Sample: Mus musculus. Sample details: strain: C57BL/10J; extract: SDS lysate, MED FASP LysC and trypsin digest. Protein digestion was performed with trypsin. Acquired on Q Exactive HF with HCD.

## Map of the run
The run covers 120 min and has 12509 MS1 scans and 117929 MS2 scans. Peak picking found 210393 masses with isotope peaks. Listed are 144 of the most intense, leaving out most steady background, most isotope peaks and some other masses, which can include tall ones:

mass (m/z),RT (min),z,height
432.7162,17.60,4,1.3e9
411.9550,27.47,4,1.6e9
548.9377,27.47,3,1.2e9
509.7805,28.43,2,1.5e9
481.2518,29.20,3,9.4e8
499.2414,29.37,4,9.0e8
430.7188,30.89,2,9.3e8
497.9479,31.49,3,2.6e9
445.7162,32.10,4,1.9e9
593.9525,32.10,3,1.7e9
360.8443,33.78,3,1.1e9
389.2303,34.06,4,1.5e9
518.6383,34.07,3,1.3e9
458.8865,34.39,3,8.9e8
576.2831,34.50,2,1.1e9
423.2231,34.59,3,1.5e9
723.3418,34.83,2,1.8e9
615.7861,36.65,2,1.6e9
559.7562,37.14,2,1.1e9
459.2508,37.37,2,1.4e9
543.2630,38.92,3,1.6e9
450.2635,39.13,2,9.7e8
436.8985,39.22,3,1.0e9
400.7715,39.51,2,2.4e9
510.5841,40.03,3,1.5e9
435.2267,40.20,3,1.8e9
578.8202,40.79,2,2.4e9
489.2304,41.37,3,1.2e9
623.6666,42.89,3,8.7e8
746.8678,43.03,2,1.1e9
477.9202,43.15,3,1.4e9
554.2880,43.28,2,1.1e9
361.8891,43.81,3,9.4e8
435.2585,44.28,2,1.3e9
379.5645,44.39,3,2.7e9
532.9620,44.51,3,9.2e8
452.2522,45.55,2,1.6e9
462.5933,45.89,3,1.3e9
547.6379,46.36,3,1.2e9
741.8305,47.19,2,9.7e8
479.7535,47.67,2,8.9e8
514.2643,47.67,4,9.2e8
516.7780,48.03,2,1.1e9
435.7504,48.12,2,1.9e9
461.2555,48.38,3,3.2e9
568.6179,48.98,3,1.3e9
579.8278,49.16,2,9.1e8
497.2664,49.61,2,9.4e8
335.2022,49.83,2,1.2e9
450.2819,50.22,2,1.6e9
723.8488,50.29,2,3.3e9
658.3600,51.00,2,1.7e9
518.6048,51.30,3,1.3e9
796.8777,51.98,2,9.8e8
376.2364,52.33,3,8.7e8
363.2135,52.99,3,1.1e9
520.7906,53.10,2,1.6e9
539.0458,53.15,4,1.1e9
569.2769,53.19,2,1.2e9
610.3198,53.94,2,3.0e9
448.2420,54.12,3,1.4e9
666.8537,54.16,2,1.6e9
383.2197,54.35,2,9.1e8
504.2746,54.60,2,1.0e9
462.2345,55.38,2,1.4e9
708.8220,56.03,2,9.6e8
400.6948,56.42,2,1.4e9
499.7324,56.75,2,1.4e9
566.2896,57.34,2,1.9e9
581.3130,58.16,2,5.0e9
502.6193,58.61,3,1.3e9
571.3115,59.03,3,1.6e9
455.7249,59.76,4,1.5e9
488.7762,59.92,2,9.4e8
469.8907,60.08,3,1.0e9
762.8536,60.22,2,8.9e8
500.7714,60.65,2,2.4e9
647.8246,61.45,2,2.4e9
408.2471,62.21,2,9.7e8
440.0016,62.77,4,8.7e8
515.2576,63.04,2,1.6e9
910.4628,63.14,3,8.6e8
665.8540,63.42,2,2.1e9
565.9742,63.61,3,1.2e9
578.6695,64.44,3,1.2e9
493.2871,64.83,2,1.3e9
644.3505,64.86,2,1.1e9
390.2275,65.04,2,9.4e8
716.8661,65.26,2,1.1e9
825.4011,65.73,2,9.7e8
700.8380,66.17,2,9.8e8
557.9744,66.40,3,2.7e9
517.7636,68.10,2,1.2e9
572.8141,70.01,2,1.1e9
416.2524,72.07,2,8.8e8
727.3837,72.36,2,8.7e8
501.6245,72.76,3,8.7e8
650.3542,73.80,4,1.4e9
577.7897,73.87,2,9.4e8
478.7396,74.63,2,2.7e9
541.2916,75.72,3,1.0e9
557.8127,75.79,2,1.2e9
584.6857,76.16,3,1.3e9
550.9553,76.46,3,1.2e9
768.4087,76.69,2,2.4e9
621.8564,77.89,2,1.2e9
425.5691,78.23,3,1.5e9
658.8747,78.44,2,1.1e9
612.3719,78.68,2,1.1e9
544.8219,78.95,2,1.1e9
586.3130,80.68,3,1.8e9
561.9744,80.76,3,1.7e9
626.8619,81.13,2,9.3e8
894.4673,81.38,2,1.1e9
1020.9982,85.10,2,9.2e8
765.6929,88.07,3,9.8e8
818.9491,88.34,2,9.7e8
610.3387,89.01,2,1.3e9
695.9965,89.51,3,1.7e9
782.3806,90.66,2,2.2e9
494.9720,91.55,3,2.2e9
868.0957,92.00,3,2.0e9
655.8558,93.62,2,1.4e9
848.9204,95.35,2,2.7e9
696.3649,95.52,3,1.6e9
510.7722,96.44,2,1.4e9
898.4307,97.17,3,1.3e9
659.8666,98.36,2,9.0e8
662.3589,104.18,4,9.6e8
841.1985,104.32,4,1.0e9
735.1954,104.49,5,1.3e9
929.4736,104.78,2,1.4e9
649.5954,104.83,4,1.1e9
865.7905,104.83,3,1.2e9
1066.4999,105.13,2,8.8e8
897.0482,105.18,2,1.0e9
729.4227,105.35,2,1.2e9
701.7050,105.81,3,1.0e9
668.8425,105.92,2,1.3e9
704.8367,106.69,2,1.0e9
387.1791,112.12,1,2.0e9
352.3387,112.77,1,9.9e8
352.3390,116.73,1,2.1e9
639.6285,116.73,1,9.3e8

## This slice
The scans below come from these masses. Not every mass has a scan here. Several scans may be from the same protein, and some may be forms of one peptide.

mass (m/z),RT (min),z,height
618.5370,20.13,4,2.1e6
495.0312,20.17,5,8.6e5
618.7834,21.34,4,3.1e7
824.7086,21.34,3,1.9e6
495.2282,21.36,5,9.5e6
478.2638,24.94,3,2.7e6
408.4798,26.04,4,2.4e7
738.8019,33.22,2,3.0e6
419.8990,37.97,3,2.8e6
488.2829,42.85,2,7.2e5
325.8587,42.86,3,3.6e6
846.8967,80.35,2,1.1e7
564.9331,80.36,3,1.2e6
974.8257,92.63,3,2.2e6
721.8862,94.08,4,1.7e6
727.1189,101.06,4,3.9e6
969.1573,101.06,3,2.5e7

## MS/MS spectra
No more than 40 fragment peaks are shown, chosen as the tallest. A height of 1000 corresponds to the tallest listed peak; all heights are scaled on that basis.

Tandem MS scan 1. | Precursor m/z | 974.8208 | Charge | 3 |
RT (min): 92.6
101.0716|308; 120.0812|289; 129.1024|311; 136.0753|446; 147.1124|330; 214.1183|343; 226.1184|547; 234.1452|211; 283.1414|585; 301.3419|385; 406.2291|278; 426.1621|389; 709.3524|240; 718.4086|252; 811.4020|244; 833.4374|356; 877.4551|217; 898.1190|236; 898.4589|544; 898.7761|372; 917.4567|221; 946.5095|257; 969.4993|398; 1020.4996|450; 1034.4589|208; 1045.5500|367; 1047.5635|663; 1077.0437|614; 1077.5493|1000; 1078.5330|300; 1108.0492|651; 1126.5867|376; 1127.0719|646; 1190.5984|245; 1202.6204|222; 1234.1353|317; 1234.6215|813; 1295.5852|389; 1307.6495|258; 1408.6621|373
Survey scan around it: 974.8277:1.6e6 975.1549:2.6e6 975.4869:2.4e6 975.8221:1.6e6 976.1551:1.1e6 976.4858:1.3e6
Potential peptides:
* TAGPQSQVLCGVM[+15.9949]MDRSLVQGELVTASK as its M+1 isotope - 0.80
Source protein: Alpha-adducin (Add1, Q9QYC0), if the peptide is right
Fragment assignments: 147.1124 y1, 234.1452 y2, 406.2291 y4, 1020.4996 y19²⁺, 1077.0437 y20²⁺, 1126.5867 y21²⁺, 1190.5984 y22²⁺, 1234.1353 y23²⁺, 898.1190 y25³⁺, 129.1024 y1-H2O, 101.0716 immonium Q, 898.4589 y25³⁺ isotope, 1077.5493 y20²⁺ isotope

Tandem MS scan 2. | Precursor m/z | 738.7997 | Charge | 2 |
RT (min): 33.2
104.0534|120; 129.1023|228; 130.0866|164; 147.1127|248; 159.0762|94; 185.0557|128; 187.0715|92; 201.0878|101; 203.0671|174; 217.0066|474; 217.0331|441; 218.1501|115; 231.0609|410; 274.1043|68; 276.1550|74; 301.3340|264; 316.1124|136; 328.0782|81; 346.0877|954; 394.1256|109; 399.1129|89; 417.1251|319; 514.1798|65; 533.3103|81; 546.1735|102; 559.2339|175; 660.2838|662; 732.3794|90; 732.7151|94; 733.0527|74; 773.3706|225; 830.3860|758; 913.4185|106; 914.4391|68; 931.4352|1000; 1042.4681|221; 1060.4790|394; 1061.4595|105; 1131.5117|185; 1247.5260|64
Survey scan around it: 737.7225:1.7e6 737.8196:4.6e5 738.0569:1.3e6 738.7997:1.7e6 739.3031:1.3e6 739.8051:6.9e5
Potential peptides: no reliable match

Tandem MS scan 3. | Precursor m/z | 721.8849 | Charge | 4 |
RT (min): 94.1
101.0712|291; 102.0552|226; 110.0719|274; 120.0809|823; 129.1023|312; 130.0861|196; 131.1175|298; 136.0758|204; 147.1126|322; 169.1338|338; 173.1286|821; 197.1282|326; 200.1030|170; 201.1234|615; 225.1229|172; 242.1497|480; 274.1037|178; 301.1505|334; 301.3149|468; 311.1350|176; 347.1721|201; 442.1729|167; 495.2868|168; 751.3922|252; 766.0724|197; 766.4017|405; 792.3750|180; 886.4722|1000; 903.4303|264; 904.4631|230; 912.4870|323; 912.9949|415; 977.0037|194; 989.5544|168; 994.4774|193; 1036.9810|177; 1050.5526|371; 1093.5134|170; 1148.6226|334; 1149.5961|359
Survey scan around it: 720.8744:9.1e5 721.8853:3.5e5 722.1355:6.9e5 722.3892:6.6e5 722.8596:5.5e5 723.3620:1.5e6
Potential peptides:
* IQQAFPVFEGAEGGRVHAPVEYLQIK as its M+1 isotope - 0.90
Source protein: human endogenous retrovirus K endopeptidase (gag, Q61213)
Fragment assignments: 147.1126 y1, 989.5544 y8, 495.2868 y8²⁺, 912.4870 y17²⁺, 977.0037 y18²⁺, 1050.5526 y19²⁺, 1148.6226 y21²⁺, 766.0724 y21³⁺, 242.1497 b2, 129.1023 y1-H2O, 130.0861 y1-NH3, 225.1229 b2-NH3, 347.1721 internal QAF, 101.0712 immonium Q, 102.0552 immonium E, 110.0719 immonium H, 120.0809 immonium F, 136.0758 immonium Y, 766.4017 y21³⁺ isotope, 912.9949 y17²⁺ isotope

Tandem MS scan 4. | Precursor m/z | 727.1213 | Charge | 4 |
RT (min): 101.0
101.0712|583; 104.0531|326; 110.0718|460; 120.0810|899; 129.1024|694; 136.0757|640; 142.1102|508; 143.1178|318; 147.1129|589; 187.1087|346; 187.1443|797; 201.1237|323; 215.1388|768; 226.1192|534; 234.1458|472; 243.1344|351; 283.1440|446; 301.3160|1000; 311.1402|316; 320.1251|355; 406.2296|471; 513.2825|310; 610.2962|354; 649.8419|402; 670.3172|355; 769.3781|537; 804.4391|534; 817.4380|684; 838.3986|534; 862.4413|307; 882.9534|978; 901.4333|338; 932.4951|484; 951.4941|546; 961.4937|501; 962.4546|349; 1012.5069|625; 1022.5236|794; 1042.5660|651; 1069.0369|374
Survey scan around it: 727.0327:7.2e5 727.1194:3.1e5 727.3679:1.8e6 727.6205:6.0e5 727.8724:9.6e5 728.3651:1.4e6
Potential peptides:
* TAGPQSQVLCGVMMDRSLVQGELVTASK - 0.90
Source protein: Alpha-adducin (Add1, Q9QYC0)
Fragment assignments: 147.1129 y1, 234.1458 y2, 406.2296 y4, 804.4391 y8, 932.4951 y9, 817.4380 y15²⁺, 882.9534 y16²⁺, 1012.5069 y19²⁺, 1069.0369 y20²⁺, 670.3172 b7, 769.3781 b8, 129.1024 y1-H2O, 226.1192 internal AGP, 101.0712 immonium Q, 104.0531 immonium M
Apparently also in the isolation window: GDFIALDLGGSSFR (2+, m/z 727.87): 320.1251 b3, 610.2962 y6, 951.4941 y9, 1022.5236 y10

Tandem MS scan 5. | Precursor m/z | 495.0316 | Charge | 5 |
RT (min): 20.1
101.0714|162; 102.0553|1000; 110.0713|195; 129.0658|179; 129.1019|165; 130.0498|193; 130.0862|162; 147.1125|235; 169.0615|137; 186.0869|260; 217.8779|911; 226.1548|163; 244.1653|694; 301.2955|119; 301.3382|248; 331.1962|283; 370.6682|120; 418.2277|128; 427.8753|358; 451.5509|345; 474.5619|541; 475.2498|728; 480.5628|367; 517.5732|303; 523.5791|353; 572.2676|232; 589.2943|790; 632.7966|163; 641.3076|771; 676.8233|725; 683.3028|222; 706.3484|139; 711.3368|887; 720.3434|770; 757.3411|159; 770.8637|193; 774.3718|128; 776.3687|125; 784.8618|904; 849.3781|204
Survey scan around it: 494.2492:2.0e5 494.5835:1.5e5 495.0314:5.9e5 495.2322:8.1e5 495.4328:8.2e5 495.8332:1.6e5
Potential peptides:
* TRWLHSGRGDDASEEGQNGSSPK - 0.99
Source protein: Alpha-adducin (Add1, Q9QYC0)
Fragment assignments: 147.1125 y1, 244.1653 y2, 331.1962 y3, 418.2277 y4, 475.2498 y5, 589.2943 y6, 774.3718 y8, 641.3076 b11²⁺, 427.8753 b11³⁺, 676.8233 b12²⁺, 451.5509 b12³⁺, 720.3434 b13²⁺, 480.5628 b13³⁺, 784.8618 b14²⁺, 523.5791 b14³⁺, 849.3781 b15²⁺, 129.1019 y1-H2O, 130.0862 y1-NH3, 226.1548 y2-H2O, 572.2676 y6-NH3, 757.3411 y8-NH3, 632.7966 b11-NH3²⁺, 711.3368 b13-H2O²⁺, 186.0869 internal GQ, 101.0714 immonium Q, 102.0553 immonium E, 110.0713 immonium H

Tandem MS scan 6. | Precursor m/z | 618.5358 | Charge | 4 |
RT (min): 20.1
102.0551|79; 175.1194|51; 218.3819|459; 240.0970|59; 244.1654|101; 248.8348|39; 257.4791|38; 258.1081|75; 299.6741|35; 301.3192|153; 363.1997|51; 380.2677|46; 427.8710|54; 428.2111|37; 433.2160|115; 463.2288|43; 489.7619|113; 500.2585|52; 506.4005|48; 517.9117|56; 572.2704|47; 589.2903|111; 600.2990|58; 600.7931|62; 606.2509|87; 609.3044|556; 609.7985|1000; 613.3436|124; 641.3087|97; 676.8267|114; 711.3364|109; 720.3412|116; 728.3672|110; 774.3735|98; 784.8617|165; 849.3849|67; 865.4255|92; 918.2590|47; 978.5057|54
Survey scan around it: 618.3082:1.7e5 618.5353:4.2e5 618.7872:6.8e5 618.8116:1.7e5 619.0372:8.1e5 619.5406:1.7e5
Same neutral mass as scan 5, in a different charge state and at about the same time. Recurring here: scan 5's b11³⁺, b12²⁺, b13²⁺, b14²⁺, b15²⁺, y2, y6 and y8.
Potential peptides:
* TRWLHSGRGDDASEEGQNGSSPK - 0.90
Source protein: Alpha-adducin (Add1, Q9QYC0)
Fragment assignments: 244.1654 y2, 589.2903 y6, 774.3735 y8, 641.3087 b11²⁺, 427.8710 b11³⁺, 676.8267 b12²⁺, 720.3412 b13²⁺, 784.8617 b14²⁺, 849.3849 b15²⁺, 572.2704 y6-NH3, 711.3364 b13-H2O²⁺, 102.0551 immonium E

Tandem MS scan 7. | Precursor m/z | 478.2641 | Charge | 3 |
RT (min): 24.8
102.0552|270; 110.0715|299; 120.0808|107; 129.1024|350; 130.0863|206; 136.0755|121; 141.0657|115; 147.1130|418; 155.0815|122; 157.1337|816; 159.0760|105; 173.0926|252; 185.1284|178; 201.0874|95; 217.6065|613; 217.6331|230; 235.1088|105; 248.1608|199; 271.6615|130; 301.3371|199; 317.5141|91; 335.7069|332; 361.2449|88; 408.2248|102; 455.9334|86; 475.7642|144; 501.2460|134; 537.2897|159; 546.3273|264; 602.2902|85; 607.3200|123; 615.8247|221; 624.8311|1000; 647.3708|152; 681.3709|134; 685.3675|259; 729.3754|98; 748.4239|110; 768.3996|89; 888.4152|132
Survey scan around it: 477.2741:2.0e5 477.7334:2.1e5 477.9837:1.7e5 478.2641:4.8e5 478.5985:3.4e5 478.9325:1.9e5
Potential peptides:
* ALSRAGETTGQLTK - 0.99
Source protein: human endogenous retrovirus K endopeptidase (gag, Q61213)
Fragment assignments: 147.1130 y1, 248.1608 y2, 361.2449 y3, 546.3273 y5, 647.3708 y6, 748.4239 y7, 624.8311 y12²⁺, 681.3709 y13²⁺, 185.1284 b2, 685.3675 b7, 129.1024 y1-H2O, 130.0863 y1-NH3, 615.8247 y12-H2O²⁺, 768.3996 b8-H2O, 157.1337 a2, 141.0657 internal TG-H2O, 159.0760 internal TG, 102.0552 immonium E

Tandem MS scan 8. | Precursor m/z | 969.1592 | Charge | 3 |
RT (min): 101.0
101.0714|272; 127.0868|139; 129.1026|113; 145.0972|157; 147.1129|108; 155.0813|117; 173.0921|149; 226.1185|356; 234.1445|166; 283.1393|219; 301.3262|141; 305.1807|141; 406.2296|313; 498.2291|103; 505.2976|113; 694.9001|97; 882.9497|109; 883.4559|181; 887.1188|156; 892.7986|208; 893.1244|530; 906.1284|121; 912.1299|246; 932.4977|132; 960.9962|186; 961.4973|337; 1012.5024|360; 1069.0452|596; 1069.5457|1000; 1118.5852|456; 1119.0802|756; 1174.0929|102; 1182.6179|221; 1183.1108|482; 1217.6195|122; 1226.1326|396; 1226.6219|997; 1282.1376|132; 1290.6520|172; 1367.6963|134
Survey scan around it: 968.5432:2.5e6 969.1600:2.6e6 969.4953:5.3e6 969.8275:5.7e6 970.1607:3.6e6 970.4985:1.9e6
Same neutral mass as scan 4, at another charge and at about the same time. Shared peaks include scan 4's y1, y2, y4, y9, y16²⁺, y19²⁺ and y20²⁺.
Potential peptides:
* TAGPQSQVLCGVMMDRSLVQGELVTASK - 0.99
Source protein: Alpha-adducin (Add1, Q9QYC0)
Fragment assignments: 147.1129 y1, 234.1445 y2, 305.1807 y3, 406.2296 y4, 505.2976 y5, 932.4977 y9, 882.9497 y16²⁺, 960.9962 y18²⁺, 1012.5024 y19²⁺, 1069.0452 y20²⁺, 1118.5852 y21²⁺, 1182.6179 y22²⁺, 1226.1326 y23²⁺, 173.0921 b2, 129.1026 y1-H2O, 1174.0929 y22-NH3²⁺, 1217.6195 y23-NH3²⁺, 155.0813 b2-H2O, 145.0972 a2, 226.1185 internal AGP, 283.1393 internal GPQ, 101.0714 immonium Q, 883.4559 y16²⁺ isotope, 961.4973 y18²⁺ isotope, 1069.5457 y20²⁺ isotope, 1119.0802 y21²⁺ isotope, 1183.1108 y22²⁺ isotope

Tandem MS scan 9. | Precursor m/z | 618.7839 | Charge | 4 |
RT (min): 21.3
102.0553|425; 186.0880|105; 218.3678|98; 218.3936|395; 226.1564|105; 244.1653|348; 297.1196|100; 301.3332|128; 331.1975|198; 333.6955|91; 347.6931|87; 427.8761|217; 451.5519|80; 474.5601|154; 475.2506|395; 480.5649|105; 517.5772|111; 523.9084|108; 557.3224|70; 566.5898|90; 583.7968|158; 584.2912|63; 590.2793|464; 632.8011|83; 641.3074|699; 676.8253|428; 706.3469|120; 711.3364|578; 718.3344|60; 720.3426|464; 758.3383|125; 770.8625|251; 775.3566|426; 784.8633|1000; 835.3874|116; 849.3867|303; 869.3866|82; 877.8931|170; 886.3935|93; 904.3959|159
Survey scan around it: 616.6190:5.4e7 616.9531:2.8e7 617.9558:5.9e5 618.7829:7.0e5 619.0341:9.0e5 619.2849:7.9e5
Compared with scan 5, the neutral mass is about 0.98 Da heavier. Shared peaks include scan 5's b12³⁺, b13²⁺, b13³⁺, b14²⁺, b15²⁺, y2, y3 and y5. Shifted by that mass: that scan's y6 to 590.2793, y8 to 775.3566.
Potential peptides:
* TRWLHSGRGDDASEEGQN[+0.9840]GSSPK - 0.99
Source protein: Alpha-adducin (Add1, Q9QYC0)
Fragment assignments: 244.1653 y2, 331.1975 y3, 475.2506 y5, 590.2793 y6, 718.3344 y7, 775.3566 y8, 904.3959 y9, 557.3224 b4, 347.6931 b5²⁺, 583.7968 b10²⁺, 641.3074 b11²⁺, 427.8761 b11³⁺, 676.8253 b12²⁺, 451.5519 b12³⁺, 720.3426 b13²⁺, 480.5649 b13³⁺, 784.8633 b14²⁺, 849.3867 b15²⁺, 566.5898 b15³⁺, 877.8931 b16²⁺, 226.1564 y2-H2O, 758.3383 y8-NH3, 886.3935 y9-H2O, 632.8011 b11-NH3²⁺, 711.3364 b13-H2O²⁺, 869.3866 b16-NH3²⁺, 186.0880 internal GQ, 102.0553 immonium E

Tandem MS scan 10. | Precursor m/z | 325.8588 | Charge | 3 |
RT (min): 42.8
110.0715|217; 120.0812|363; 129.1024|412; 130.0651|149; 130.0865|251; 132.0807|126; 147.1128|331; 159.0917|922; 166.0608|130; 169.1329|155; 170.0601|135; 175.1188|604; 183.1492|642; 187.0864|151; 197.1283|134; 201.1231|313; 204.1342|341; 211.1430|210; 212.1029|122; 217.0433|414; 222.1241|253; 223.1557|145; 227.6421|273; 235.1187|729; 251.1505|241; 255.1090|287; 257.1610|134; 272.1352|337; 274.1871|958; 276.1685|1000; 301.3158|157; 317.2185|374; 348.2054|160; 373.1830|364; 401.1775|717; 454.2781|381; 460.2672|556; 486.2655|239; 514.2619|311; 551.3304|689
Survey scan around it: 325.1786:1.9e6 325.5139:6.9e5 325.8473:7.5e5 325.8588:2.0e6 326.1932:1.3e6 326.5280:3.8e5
Potential peptides:
* VPLDPHIGK - 0.99
Source protein: Cytosolic Fe-S cluster assembly factor NUBP1 (Nubp1, Q9R060)
Fragment assignments: 147.1128 y1, 204.1342 y2, 317.2185 y3, 454.2781 y4, 227.6421 y4²⁺, 551.3304 y5, 276.1685 y5²⁺, 197.1283 b2, 129.1024 y1-H2O, 130.0865 y1-NH3, 169.1329 a2, 348.2054 internal PHI, 110.0715 immonium H

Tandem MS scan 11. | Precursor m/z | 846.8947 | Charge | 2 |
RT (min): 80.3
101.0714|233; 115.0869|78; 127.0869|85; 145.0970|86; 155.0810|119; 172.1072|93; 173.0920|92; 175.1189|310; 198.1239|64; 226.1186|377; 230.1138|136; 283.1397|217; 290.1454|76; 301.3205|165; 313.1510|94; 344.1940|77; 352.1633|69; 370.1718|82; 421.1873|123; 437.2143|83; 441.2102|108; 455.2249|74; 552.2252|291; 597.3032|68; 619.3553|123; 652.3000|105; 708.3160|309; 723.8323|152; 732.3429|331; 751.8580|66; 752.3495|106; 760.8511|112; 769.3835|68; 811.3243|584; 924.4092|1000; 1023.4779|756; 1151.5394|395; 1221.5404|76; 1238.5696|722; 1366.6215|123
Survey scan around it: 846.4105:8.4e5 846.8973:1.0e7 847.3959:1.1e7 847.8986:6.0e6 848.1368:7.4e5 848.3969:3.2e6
Potential peptides:
* TAGPQSQVLCGVMMDR - 0.99
Source protein: Alpha-adducin (Add1, Q9QYC0)
Fragment assignments: 175.1189 y1, 290.1454 y2, 421.1873 y3, 552.2252 y4, 708.3160 y6, 811.3243 y7, 924.4092 y8, 1023.4779 y9, 1151.5394 y10, 1238.5696 y11, 1366.6215 y12, 732.3429 y13²⁺, 760.8511 y14²⁺, 173.0920 b2, 230.1138 b3, 455.2249 b5, 769.3835 b8, 1221.5404 y11-NH3, 723.8323 y13-NH3²⁺, 155.0810 b2-H2O, 437.2143 b5-H2O, 652.3000 b7-H2O, 752.3495 b8-NH3, 145.0970 a2, 198.1239 internal PQ-CO, 226.1186 internal PQ, 283.1397 internal GPQ, 313.1510 internal PQS, 370.1718 internal GPQS, 441.2102 internal PQSQ, 101.0714 immonium Q

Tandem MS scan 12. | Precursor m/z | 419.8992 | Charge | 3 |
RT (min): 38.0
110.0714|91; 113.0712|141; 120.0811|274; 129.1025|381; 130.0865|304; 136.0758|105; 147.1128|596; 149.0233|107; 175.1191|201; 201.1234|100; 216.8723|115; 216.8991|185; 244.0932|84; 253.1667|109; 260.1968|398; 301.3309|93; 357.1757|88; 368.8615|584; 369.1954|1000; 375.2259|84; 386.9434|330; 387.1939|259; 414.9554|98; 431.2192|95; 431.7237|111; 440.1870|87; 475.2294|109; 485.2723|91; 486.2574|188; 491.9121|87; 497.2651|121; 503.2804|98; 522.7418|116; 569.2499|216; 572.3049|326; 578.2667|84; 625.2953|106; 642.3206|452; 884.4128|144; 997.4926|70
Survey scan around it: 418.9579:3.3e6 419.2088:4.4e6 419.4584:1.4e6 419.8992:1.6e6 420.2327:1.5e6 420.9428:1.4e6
Potential peptides:
* IREQN[+0.9840]LQDIK - 0.90
* IREQ[+0.9840]NLQDIK - 0.10
The site of the modification is ambiguous.
Source protein: Alpha-adducin (Add1, Q9QYC0)
Fragment assignments under the best match: 147.1128 y1, 260.1968 y2, 375.2259 y3, 503.2804 y4, 642.3206 b5, 129.1025 y1-H2O, 130.0865 y1-NH3, 485.2723 y4-H2O, 486.2574 y4-NH3, 253.1667 b2-NH3, 625.2953 b5-NH3, 244.0932 internal QN[+0.9840], 357.1757 internal QN[+0.9840]L

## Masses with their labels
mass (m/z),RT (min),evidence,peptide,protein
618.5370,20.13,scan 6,TRWLHSGRGDDASEEGQNGSSPK,Add1
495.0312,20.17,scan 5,TRWLHSGRGDDASEEGQNGSSPK,Add1
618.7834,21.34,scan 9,TRWLHSGRGDDASEEGQN[+0.9840]GSSPK,Add1
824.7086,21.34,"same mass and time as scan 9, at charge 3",TRWLHSGRGDDASEEGQN[+0.9840]GSSPK,Add1
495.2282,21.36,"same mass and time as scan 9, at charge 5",TRWLHSGRGDDASEEGQN[+0.9840]GSSPK,Add1
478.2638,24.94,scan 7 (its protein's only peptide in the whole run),ALSRAGETTGQLTK,gag (rests on one peptide)
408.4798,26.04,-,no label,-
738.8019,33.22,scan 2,no label,-
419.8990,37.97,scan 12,IREQN[+0.9840]LQDIK (site uncertain),Add1
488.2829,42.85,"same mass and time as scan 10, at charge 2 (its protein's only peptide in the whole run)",VPLDPHIGK,Nubp1 (rests on one peptide)
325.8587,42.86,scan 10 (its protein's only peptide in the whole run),VPLDPHIGK,Nubp1 (rests on one peptide)
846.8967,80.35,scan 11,TAGPQSQVLCGVMMDR,Add1
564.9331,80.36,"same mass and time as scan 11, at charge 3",TAGPQSQVLCGVMMDR,Add1
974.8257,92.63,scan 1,TAGPQSQVLCGVM[+15.9949]MDRSLVQGELVTASK as its M+1 isotope (uncertain),"Add1, if the peptide is right"
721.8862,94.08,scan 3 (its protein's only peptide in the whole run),IQQAFPVFEGAEGGRVHAPVEYLQIK as its M+1 isotope,gag (rests on one peptide)
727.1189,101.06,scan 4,TAGPQSQVLCGVMMDRSLVQGELVTASK,Add1
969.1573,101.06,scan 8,TAGPQSQVLCGVMMDRSLVQGELVTASK,Add1

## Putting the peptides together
- Scans 3 and 7: 2 peptides of human endogenous retrovirus K endopeptidase (gag, Q61213). These scans cover residues 213-238 and 350-363 of its 827 residues.
- Scans 4, 5, 6, 8, 9, 11 and 12: 4 peptides of Alpha-adducin (Add1, Q9QYC0). These scans cover residues 445-467 and 506-543 of its 735 residues. Scan 1 may belong here too.